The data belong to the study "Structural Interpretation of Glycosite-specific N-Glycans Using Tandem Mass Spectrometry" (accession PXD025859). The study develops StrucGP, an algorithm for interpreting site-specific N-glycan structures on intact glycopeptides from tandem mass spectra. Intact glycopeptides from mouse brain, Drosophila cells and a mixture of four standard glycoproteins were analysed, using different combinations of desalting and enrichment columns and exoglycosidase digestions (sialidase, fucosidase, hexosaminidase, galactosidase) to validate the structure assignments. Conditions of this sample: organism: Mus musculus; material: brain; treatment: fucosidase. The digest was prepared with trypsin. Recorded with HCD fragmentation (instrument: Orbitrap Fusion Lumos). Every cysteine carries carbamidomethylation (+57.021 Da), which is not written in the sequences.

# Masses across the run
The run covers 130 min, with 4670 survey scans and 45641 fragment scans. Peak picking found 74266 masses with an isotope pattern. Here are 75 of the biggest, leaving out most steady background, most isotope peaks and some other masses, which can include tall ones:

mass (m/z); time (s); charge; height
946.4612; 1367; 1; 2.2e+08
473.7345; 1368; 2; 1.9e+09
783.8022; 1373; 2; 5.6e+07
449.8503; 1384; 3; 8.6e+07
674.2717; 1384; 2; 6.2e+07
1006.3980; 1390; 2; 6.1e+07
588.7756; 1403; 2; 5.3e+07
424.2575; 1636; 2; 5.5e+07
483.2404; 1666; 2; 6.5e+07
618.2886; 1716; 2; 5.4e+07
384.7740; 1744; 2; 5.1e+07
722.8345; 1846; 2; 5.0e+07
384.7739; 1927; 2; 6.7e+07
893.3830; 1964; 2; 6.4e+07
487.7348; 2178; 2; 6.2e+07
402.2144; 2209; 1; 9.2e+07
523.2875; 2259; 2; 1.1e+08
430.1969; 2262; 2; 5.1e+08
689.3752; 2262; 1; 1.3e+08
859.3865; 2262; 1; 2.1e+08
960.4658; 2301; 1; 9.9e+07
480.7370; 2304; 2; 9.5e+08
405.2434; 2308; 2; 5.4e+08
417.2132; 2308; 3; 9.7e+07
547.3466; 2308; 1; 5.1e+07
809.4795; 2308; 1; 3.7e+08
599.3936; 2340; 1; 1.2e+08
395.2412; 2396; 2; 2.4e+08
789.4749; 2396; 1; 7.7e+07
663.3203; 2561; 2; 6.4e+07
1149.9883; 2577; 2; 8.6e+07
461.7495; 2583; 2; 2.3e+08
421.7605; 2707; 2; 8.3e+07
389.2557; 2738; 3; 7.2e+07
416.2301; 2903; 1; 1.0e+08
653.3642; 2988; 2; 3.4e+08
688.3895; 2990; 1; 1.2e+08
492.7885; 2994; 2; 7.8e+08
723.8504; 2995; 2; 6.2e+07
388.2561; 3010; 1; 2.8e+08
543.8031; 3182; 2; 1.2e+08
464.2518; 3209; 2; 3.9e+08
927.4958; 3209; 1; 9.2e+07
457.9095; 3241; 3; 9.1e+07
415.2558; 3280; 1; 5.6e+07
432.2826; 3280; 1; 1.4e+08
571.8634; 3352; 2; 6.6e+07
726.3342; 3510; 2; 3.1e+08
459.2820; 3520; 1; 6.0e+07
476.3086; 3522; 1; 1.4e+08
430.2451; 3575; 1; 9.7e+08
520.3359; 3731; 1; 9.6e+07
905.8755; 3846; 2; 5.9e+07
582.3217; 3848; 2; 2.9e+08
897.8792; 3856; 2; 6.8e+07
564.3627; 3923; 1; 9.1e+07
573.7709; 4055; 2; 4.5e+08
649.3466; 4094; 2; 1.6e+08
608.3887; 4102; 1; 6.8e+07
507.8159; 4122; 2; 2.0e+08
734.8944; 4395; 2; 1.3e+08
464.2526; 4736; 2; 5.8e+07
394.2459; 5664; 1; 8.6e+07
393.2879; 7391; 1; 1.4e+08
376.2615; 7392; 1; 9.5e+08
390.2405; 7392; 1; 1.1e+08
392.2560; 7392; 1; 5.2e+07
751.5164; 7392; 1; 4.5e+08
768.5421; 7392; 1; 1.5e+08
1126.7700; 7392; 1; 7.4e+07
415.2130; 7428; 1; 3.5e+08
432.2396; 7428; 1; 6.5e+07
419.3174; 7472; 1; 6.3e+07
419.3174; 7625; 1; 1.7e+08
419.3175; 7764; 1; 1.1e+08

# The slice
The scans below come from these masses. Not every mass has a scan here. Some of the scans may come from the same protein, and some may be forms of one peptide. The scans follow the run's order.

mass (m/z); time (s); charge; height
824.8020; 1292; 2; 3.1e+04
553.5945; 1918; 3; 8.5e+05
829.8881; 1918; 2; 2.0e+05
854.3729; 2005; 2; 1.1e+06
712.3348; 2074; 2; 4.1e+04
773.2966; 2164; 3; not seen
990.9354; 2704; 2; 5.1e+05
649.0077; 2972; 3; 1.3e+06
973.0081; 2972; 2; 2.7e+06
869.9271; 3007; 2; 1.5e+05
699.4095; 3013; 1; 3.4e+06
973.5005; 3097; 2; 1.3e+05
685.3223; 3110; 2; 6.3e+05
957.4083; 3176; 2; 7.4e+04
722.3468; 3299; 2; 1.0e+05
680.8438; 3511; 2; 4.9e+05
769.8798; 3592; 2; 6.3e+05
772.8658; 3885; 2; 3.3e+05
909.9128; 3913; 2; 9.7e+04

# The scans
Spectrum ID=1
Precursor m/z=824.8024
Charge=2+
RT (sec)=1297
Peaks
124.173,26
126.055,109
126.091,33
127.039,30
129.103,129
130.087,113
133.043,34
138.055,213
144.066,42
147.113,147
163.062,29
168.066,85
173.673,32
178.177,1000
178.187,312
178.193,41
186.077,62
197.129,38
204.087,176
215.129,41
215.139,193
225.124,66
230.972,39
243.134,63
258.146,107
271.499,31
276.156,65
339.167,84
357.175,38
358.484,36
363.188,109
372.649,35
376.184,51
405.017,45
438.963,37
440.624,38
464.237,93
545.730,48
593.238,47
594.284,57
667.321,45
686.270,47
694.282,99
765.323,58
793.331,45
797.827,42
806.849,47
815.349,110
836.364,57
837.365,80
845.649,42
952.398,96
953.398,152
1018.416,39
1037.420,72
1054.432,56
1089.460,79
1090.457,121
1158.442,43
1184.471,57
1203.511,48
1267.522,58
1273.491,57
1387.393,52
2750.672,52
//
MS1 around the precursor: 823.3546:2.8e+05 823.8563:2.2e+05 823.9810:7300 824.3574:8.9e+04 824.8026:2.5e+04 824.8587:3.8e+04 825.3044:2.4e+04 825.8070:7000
Match: GTGCDTSM(ox)ETGCGDGK, probability 0.90
Source protein: Teneurin-4 (Tenm4, Q3UHK6)
Fragment annotation:
147.11,y1
129.10,y1-H2O
130.09,y1-NH3
694.28,y7
376.18,y4
593.24,y6
1158.44,y11
133.04,C(cam) immonium
Probable co-eluting peptide: ELNSNHDGADETSEK [z=2] - b2 243.13, y2 276.16, b3 357.18, y3 363.19, y4 464.24, y8 836.36

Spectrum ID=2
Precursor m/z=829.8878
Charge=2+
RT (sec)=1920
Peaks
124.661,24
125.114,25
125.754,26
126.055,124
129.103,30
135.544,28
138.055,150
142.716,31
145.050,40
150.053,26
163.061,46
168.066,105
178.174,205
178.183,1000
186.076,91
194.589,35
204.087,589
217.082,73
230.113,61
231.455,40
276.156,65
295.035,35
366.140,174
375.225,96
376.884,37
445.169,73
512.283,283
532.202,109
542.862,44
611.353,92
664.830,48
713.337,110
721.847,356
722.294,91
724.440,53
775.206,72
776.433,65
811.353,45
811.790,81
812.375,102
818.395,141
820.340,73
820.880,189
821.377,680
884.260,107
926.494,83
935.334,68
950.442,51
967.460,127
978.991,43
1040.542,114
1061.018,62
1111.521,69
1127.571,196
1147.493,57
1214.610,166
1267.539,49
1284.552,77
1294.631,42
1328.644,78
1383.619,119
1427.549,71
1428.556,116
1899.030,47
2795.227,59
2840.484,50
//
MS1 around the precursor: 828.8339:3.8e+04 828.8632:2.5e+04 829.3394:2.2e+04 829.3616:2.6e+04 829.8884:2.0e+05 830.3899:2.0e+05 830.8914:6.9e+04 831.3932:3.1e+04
Match: SENNSSNSDIVHVEK, probability 0.99
Source protein: Bcl-2-like protein 13 (Bcl2l13, P59017)
Fragment annotation:
821.38,p-NH3²⁺
721.85,y13²⁺
512.28,y4
1127.57,y10
820.88,p-H2O²⁺
1214.61,y11
1383.62,b13
1040.54,y9
713.34,y13-NH3²⁺
532.20,b5
375.23,y3
611.35,y5
926.49,y8
1328.64,y12
1284.55,b12
217.08,b2
445.17,b4
935.33,b9
276.16,y2
1147.49,b11
724.44,y6
1267.54,b12-NH3
664.83,y12²⁺
129.10,y1-H2O

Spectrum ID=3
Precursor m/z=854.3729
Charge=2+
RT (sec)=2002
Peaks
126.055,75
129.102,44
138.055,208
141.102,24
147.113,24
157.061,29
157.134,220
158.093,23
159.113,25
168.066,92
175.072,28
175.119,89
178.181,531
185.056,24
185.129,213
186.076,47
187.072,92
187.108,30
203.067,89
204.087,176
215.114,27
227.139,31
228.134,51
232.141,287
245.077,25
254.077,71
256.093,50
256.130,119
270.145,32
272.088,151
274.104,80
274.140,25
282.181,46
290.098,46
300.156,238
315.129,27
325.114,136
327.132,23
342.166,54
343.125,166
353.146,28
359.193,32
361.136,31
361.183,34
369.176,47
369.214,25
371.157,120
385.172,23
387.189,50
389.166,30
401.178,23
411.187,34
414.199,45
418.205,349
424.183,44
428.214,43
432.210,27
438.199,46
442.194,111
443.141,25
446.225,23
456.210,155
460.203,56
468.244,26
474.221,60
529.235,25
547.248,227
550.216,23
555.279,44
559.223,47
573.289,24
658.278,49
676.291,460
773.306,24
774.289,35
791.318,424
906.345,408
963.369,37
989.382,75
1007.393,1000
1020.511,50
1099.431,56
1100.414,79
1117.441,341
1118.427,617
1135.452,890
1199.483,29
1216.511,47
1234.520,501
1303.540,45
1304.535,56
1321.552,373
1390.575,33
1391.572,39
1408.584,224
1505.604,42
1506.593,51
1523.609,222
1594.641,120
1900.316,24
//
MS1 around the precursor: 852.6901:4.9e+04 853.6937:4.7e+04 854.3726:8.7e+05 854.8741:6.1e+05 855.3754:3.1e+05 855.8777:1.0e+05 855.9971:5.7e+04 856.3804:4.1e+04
Match: IADSSVQTDDEEGEGR, probability 0.99
Source protein: Protein bassoon (Bsn, O88737)
Fragment annotation:
1007.39,y9
1135.45,y10
1118.43,y10-NH3
1234.52,y11
676.29,y6
791.32,y7
906.35,y8
1321.55,y12
418.21,y4
1117.44,y10-H2O
232.14,y2
300.16,b3
547.25,y5
1408.58,y13
1523.61,y14
157.13,a2
185.13,b2
456.21,b5-H2O
272.09,internal DSS-H2O
1594.64,y15
256.13,internal SSV-H2O
187.07,internal AD
175.12,y1
203.07,internal DS
274.10,internal ADS
989.38,y9-H2O
474.22,b5
1304.54,y12-NH3
228.13,internal VQ
1506.59,y14-NH3
387.19,b4
256.09,internal ADS-H2O
658.28,y6-H2O
559.22,y10-H2O²⁺
1216.51,y11-H2O
369.18,b4-H2O
290.10,internal DSS
1303.54,y12-H2O
555.28,b6-H2O
1505.60,y14-H2O
1391.57,y13-H2O+i
774.29,y7-NH3
361.18,y3
1390.58,y13-H2O
359.19,a4
361.14,internal ADSS
389.17,internal DSSV
187.11,internal SV
157.06,internal SS-H2O
175.07,internal SS
215.11,y2-NH3
159.11,internal SV-CO
245.08,internal DE
274.14,internal SSV
529.24,y5-H2O
185.06,internal DS-H2O
773.31,y7-H2O
573.29,b6
446.23,a5
401.18,y4-NH3
158.09,y1-NH3

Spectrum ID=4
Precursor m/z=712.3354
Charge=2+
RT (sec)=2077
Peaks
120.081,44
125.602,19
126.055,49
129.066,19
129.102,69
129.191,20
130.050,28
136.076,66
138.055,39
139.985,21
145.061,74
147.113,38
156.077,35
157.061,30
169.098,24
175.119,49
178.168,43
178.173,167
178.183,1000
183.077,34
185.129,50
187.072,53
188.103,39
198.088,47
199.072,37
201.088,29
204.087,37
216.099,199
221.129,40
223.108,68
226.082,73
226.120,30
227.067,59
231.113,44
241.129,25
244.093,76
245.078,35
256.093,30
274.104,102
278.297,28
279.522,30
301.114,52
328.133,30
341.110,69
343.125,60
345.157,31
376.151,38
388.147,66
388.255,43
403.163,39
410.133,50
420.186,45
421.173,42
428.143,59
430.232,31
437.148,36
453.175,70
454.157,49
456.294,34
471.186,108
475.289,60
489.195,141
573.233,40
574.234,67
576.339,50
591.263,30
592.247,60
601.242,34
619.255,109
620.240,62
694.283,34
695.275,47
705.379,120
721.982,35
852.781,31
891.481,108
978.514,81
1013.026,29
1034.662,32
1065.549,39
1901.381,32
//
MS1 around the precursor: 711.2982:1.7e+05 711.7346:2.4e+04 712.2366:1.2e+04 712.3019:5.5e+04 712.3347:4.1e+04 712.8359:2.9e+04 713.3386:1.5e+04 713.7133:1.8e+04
Match: EDNSSSVETSGALK, probability 0.90
Source protein: MKIAA0187 protein (Bms1, Q6ZQH0)
Fragment annotation:
705.38,y7
891.48,y9
978.51,y10
341.11,b3-H2O
129.10,y1-H2O
475.29,y5
227.07,b2-H2O
428.14,b4-H2O
576.34,y6
388.26,y4
1065.55,y11
147.11,y1
245.08,b2

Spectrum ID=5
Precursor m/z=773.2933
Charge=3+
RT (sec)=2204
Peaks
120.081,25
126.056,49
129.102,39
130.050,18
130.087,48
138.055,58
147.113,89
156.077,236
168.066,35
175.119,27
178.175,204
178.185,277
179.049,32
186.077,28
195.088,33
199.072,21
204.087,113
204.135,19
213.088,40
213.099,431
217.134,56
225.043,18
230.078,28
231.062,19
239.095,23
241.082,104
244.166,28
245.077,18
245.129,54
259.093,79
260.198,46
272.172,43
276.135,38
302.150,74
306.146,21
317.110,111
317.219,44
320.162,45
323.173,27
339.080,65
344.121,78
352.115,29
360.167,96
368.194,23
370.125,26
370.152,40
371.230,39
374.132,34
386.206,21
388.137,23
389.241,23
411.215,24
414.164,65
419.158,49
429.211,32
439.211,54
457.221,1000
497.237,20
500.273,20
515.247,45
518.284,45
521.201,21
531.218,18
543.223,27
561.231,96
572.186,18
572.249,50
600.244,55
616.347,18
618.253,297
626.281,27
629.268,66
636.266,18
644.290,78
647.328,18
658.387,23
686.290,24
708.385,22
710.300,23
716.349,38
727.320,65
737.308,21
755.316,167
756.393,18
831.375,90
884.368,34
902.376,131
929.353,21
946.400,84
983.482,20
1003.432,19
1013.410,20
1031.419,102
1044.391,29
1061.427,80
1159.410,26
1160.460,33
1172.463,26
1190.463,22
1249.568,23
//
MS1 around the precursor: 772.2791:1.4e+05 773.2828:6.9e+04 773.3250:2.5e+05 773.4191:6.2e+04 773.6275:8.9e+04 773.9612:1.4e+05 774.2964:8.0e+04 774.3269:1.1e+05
Match: EEDCYSETEAEDPDEEAGSR, probability 0.60
Source protein: Connector enhancer of kinase suppressor of Ras 1 (Cnksr1, A2A9K7), if the peptide is right
Fragment annotation:
241.08,b2-H2O
259.09,b2
302.15,y3-NH3
245.13,y2-NH3
175.12,y1

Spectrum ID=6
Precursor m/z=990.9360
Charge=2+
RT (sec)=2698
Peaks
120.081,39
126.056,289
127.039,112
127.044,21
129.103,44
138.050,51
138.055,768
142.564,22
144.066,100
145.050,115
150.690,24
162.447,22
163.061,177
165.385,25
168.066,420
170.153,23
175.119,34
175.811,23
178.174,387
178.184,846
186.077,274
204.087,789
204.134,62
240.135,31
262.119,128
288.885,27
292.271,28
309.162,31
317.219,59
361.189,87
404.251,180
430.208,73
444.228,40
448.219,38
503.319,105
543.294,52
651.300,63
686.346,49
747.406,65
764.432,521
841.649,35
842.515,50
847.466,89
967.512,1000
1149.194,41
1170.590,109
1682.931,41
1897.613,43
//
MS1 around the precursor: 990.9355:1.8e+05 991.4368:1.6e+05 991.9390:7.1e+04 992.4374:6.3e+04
Match: FN(HexNAc2Hex5)VSLGK, probability 0.90
Source protein: Teneurin-4 (Tenm4, Q3UHK6)
Fragment annotation:
967.51,Y1
204.09,oxonium HexNAc
138.06,oxonium HexNAc fragment
764.43,Y0
168.07,oxonium HexNAc-2H2O
186.08,oxonium HexNAc-H2O
404.25,y4
262.12,b2
1170.59,Y2
503.32,y5
144.07,oxonium HexNAc fragment
361.19,b3
430.21,b4-H2O
204.13,y2
317.22,y3
543.29,b5-H2O
129.10,y1-H2O
120.08,F immonium
448.22,b4

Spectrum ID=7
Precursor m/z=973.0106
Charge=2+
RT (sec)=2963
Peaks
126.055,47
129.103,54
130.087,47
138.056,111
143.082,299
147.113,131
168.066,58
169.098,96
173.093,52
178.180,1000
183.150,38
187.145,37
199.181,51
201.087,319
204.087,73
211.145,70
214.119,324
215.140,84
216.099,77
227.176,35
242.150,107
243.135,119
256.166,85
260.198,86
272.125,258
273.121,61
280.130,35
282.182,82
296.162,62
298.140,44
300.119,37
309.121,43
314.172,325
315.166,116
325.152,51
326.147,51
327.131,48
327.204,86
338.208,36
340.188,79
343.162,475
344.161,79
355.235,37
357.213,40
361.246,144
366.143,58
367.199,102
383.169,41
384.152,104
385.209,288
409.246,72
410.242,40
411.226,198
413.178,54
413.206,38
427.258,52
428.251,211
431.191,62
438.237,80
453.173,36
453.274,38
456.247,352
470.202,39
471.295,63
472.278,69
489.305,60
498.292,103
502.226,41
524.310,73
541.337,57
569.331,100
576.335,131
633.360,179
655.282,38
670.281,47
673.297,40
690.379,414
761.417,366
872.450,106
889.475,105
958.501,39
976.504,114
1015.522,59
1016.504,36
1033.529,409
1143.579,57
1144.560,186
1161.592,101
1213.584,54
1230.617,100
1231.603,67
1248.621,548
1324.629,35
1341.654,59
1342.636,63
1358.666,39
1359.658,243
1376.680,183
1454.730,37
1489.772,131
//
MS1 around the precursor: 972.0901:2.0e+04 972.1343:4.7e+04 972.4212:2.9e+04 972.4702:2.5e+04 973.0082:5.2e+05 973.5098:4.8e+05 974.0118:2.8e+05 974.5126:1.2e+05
Match: AAAELLQSQGSQAGGSQTLK, probability 0.99
Source protein: Septin-6 (Septin6, Q9R1T4)
Fragment annotation:
1248.62,y13
343.16,b4
690.38,y7
1033.53,y11
761.42,y8
456.25,b5
314.17,internal AEL
214.12,b3
201.09,internal AE
143.08,b2
385.21,internal AAEL
272.13,internal AAE
1359.66,y14-NH3
428.25,a5
1144.56,y12-NH3
1376.68,y14
633.36,y6
361.25,y3
576.34,y5
147.11,y1
1489.77,y15
243.14,internal EL
315.17,a4
976.50,y10
242.15,internal LQ
872.45,y9-NH3
889.48,y9
1161.59,y12
569.33,b6
1230.62,y13-H2O
260.20,y2
215.14,internal TL
438.24,b5-H2O
216.10,internal QS
472.28,y4-NH3
1231.60,y13-NH3
471.30,y4-H2O
296.16,internal AEL-H2O
273.12,internal SQG
489.31,y4
1015.52,y11-H2O
1143.58,y12-H2O
541.34,a6
129.10,y1-H2O
427.26,internal AELL
173.09,internal AE-CO
325.15,b4-H2O
199.18,internal LL-CO
130.09,y1-NH3
1358.67,y14-H2O
958.50,y10-H2O
355.24,internal LLQ
187.15,internal TL-CO
1016.50,y11-NH3
227.18,internal LL

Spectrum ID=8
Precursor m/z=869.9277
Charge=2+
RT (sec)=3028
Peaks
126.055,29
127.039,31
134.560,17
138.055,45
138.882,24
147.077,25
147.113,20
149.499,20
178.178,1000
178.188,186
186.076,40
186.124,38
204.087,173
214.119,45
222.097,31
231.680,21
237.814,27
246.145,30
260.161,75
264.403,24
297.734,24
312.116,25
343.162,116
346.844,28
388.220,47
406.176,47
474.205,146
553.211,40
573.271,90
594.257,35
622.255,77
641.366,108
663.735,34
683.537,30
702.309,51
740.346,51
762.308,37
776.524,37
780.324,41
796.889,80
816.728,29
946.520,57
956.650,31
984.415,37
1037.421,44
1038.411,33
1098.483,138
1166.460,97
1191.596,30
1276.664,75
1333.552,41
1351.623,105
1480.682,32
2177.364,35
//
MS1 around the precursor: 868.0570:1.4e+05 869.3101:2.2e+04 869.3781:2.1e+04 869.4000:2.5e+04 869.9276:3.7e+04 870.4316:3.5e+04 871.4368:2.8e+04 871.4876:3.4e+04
Match: FEGEPATHTQPGVQLQ, probability 0.85
Source protein: Septin-6 (Septin6, Q9R1T4)
Fragment annotation:
1098.48,b10
641.37,y6
1351.62,b13
796.89,b15²⁺
260.16,y2
1276.66,y12
740.35,b14²⁺
388.22,y3
147.08,y1

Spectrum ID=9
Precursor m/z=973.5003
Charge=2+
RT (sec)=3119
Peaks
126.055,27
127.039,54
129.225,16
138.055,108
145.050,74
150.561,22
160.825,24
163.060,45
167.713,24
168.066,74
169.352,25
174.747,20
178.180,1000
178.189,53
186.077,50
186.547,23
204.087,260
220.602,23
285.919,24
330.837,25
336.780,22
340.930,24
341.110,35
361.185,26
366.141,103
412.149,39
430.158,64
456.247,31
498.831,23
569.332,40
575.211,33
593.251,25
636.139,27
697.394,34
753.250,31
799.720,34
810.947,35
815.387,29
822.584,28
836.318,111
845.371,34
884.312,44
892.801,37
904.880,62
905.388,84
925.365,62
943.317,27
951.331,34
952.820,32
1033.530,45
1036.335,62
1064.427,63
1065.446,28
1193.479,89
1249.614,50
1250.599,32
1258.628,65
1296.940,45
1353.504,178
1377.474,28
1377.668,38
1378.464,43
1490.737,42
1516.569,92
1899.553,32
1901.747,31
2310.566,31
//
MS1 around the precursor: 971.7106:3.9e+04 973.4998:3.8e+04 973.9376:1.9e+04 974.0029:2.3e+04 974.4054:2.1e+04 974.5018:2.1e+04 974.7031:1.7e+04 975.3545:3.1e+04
Match: AAAELLQSQ(deam)GSQAGGSQTLK, probability 0.40
Source protein: Septin-6 (Septin6, Q9R1T4), if the peptide is right
Fragment annotation:
1249.61,y13
1033.53,y11
1490.74,y15
569.33,b6
1377.67,y14
697.39,b7
456.25,b5

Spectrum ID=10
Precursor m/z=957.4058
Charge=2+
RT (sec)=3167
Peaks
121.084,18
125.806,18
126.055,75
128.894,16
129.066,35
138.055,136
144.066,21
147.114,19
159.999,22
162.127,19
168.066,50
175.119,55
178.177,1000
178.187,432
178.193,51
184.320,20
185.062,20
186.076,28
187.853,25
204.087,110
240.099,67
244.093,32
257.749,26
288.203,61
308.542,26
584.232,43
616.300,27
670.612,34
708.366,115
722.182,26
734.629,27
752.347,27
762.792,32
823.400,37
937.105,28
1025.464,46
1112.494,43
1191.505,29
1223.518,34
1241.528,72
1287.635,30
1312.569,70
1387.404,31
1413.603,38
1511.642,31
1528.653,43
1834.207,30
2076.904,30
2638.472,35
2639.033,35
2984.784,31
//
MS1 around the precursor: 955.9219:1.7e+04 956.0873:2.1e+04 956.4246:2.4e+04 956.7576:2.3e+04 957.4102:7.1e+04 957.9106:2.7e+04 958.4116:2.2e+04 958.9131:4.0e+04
Match: EQQDTAESSDDFGSQ(deam)LR, probability 0.95
Source protein: Protein bassoon (Bsn, O88737)
Fragment annotation:
708.37,y6
1241.53,y11
1312.57,y12
240.10,b2-H2O
288.20,y2
175.12,y1
1025.46,y9
584.23,b5-H2O
1112.49,y10
1528.65,y14
1413.60,y13
823.40,y7
1223.52,y11-H2O
1511.64,y14-NH3

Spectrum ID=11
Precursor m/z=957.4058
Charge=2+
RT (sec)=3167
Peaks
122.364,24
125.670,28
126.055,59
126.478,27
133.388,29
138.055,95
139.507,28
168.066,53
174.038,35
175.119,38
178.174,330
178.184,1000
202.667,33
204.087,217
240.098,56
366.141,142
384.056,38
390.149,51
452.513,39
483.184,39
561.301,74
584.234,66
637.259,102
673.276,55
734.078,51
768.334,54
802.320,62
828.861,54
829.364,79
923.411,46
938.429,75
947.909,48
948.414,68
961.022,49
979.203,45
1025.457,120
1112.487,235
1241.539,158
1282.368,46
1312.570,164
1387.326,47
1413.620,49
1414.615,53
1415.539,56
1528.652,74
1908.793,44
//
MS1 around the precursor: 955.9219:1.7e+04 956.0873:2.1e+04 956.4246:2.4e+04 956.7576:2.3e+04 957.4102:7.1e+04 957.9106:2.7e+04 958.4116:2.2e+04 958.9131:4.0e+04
The same precursor as scan 10 and at about the same time. The peaks in common include that scan's y1, y9, y10, y11, y12, y13 and y14.
Match: EQQDTAESSDDFGSQ(deam)LR, probability 0.90
Source protein: Protein bassoon (Bsn, O88737)
Fragment annotation:
1112.49,y10
1312.57,y12
1241.54,y11
1025.46,y9
829.36,y15²⁺+i
938.43,y8
561.30,y5
1528.65,y14
948.41,p-H2O²⁺
584.23,b5-H2O
802.32,b7
240.10,b2-H2O
673.28,b6
828.86,y15²⁺
1414.62,y13+i
1413.62,y13
483.18,b4-H2O
175.12,y1

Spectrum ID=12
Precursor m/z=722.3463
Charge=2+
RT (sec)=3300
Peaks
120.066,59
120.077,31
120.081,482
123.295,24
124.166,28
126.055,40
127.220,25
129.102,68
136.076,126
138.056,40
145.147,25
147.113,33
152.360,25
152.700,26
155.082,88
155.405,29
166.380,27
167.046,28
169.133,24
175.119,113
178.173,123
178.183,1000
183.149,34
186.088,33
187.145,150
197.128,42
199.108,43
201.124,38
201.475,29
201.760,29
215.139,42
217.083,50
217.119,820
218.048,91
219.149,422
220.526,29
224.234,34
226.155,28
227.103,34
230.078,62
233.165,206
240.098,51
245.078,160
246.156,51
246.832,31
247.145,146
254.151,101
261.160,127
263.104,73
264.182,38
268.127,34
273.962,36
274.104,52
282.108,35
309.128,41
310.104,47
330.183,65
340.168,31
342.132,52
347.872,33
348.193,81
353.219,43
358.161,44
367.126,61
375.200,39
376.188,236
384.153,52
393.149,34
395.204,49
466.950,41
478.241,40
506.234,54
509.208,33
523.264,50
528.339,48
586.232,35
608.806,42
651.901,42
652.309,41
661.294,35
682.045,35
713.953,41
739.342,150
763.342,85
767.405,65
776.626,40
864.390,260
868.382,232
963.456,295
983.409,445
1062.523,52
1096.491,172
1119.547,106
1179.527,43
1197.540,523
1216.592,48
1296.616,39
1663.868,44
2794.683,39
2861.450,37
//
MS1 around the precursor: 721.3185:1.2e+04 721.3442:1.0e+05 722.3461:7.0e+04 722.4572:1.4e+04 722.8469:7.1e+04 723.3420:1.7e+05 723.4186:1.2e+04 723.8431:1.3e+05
Match: FVTLDESEQGYR, probability 0.99
Source protein: Carnitine O-palmitoyltransferase 1, liver isoform (Cpt1a, P97742)
Fragment annotation:
1197.54,y10
120.08,F immonium
983.41,y8
219.15,a2
868.38,y7
1096.49,y9
739.34,y6
247.15,b2
136.08,Y immonium
175.12,y1
348.19,b3
330.18,b3-H2O
506.23,y4-NH3
523.26,y4
395.20,y3
358.16,internal LDE
1179.53,y10-H2O
652.31,y5
1296.62,y11

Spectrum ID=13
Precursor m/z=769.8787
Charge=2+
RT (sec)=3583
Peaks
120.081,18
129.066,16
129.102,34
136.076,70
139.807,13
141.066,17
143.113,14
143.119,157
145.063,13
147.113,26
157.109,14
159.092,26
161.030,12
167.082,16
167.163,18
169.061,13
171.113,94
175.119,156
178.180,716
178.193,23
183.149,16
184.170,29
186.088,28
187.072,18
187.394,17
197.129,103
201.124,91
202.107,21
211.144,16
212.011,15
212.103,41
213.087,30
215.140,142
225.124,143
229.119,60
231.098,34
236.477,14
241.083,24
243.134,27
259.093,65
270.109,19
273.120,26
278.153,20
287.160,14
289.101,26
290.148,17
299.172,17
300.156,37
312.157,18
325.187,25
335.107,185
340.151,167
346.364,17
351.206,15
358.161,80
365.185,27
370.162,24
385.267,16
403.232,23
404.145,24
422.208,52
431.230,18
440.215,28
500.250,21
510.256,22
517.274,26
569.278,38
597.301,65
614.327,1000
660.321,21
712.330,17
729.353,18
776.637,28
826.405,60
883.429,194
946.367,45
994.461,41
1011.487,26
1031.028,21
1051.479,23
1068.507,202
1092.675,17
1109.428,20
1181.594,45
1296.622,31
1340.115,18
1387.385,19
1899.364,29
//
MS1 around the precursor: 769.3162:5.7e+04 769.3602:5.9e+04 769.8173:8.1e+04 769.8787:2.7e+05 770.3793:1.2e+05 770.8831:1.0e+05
Match: ELDLGQGPDPNLDR, probability 0.99
Source protein: Protein bassoon (Bsn, O88737)
Fragment annotation:
614.33,y5
1068.51,y10
883.43,y8
340.15,b3-H2O
143.12,internal LG-CO
175.12,y1
225.12,b2-H2O
215.14,a2
171.11,internal LG
201.12,internal LD-CO
358.16,b3
597.30,y5-NH3
229.12,internal LD
826.41,y7
1181.59,y11
994.46,y9-NH3
212.10,internal PN
1296.62,y12
213.09,internal PD
186.09,internal GQ
440.22,internal DPNL
243.13,b2
273.12,y2-NH3
1011.49,y9
517.27,y4
325.19,internal PNL
1051.48,y10-NH3
403.23,y3
510.26,b5-H2O
500.25,y4-NH3
270.11,internal GPD
729.35,y6
290.15,y2
299.17,internal LGQ
712.33,y6-NH3
157.11,y1-H2O

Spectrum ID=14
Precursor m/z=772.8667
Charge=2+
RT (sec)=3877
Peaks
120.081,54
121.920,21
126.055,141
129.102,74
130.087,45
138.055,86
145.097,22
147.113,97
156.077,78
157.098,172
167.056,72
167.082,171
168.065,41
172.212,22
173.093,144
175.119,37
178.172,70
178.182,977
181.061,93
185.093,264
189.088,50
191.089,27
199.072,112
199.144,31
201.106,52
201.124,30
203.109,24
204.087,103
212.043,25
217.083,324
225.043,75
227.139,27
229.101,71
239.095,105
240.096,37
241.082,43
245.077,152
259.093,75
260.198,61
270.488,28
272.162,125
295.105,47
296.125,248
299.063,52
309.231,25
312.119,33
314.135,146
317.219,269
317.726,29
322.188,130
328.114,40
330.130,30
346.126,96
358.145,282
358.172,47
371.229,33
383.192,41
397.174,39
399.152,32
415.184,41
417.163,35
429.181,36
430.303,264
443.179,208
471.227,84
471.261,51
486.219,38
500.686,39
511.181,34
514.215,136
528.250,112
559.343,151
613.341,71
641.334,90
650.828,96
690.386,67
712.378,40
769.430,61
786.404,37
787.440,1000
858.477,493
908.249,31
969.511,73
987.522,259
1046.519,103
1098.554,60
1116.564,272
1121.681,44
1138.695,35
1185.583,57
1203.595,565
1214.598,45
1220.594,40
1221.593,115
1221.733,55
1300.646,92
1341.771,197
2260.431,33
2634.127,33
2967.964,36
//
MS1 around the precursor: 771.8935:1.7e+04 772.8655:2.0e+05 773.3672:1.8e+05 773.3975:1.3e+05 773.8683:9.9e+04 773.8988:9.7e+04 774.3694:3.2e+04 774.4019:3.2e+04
Match: DEPSEEAPMELGLK, probability 0.99
Source protein: Amyloid beta precursor protein binding family B member 1 (Apbb1, Q9QXJ1)
Fragment annotation:
787.44,y7
1203.60,y11
858.48,y8
217.08,a2
358.15,internal PME
1116.56,y10
317.22,y3
185.09,internal PS
430.30,y4
987.52,y9
443.18,internal EPSE
157.10,internal PS-CO
167.08,internal PS-H2O
245.08,b2
559.34,y5
314.14,a3
514.22,internal PSEEA
528.25,internal PMELG
147.11,y1
650.83,y12²⁺
346.13,internal SEE
1300.65,y12
641.33,internal PMELGL
471.23,internal PMEL
259.09,internal EE
129.10,y1-H2O
969.51,y9-H2O
229.10,internal PM
690.39,y6
260.20,y2
769.43,y7-H2O
1098.55,y10-H2O
1185.58,y11-H2O
201.11,internal PM-CO
130.09,y1-NH3
241.08,internal EE-H2O
328.11,internal SEE-H2O
429.18,internal EAPM
417.16,internal SEEA
312.12,internal EEA-H2O
330.13,internal EEA

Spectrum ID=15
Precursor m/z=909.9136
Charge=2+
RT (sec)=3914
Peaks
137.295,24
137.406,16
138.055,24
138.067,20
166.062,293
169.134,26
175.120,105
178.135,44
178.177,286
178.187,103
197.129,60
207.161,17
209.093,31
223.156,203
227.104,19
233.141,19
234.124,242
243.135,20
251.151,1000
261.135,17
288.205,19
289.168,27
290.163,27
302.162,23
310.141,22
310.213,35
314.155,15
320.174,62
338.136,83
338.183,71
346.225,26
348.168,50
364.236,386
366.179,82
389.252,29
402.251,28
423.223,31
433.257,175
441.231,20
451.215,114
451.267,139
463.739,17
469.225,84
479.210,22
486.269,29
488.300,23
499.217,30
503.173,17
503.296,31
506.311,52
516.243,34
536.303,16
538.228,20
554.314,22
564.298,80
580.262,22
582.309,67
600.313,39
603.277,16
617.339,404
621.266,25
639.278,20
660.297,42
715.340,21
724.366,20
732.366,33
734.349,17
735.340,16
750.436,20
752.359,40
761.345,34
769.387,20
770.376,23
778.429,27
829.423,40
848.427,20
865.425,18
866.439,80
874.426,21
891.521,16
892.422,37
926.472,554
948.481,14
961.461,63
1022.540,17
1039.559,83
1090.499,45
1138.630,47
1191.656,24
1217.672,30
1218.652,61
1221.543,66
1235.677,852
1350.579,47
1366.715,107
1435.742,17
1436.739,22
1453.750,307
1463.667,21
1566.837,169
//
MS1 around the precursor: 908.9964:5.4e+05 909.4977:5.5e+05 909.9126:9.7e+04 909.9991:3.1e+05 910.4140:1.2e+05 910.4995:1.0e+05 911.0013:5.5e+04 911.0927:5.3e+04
Match: EPELEMESLTGSPEDR, probability 0.90
Source protein: Protein bassoon (Bsn, O88737)
Fragment annotation:
451.22,b4-H2O
175.12,y1
469.23,b4
338.14,b3-H2O
1221.54,y11
961.46,y9
1350.58,y12
1090.50,y10
660.30,y6
761.35,y7
516.24,y4
209.09,b2-H2O
499.22,y4-NH3
580.26,b5-H2O
1463.67,y13
874.43,y8
227.10,b2
603.28,y5

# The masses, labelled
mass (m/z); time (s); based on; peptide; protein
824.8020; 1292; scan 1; GTGCDTSM(ox)ETGCGDGK; Tenm4
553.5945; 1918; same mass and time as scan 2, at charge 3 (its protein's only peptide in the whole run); SENNSSNSDIVHVEK; Bcl2l13 (rests on one peptide)
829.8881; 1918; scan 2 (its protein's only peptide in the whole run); SENNSSNSDIVHVEK; Bcl2l13 (rests on one peptide)
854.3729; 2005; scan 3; IADSSVQTDDEEGEGR; Bsn
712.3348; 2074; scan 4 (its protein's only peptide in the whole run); EDNSSSVETSGALK; Bms1 (rests on one peptide)
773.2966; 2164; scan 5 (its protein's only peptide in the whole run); EEDCYSETEAEDPDEEAGSR (uncertain); Cnksr1, if the peptide is right (rests on one peptide)
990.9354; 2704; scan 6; FN(HexNAc2Hex5)VSLGK; Tenm4
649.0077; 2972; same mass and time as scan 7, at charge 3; AAAELLQSQGSQAGGSQTLK; Septin6
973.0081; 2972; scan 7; AAAELLQSQGSQAGGSQTLK; Septin6
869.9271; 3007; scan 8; FEGEPATHTQPGVQLQ; Septin6
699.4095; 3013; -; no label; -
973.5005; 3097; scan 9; AAAELLQSQ(deam)GSQAGGSQTLK (only a guess); Septin6, if the peptide is right
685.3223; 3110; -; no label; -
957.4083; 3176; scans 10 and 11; EQQDTAESSDDFGSQ(deam)LR; Bsn
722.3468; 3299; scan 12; FVTLDESEQGYR; Cpt1a
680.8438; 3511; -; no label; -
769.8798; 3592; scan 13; ELDLGQGPDPNLDR; Bsn
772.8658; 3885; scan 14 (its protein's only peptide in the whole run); DEPSEEAPMELGLK; Apbb1 (rests on one peptide)
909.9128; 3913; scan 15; EPELEMESLTGSPEDR; Bsn

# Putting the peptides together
- Scans 1 and 6: 2 peptides of Teneurin-4 (Tenm4, Q3UHK6). These scans cover residues 468-474 and 829-844 of its 2771 residues.
- Scans 3, 10, 11, 13 and 15: 4 peptides of Protein bassoon (Bsn, O88737). These scans cover residues 810-826, 955-984 and 2588-2603 of its 3942 residues.
- Scans 7 and 8: 2 peptides of Septin-6 (Septin6, Q9R1T4). These scans cover residues 67-82 and 401-420 of its 434 residues. Scan 9 may belong here too.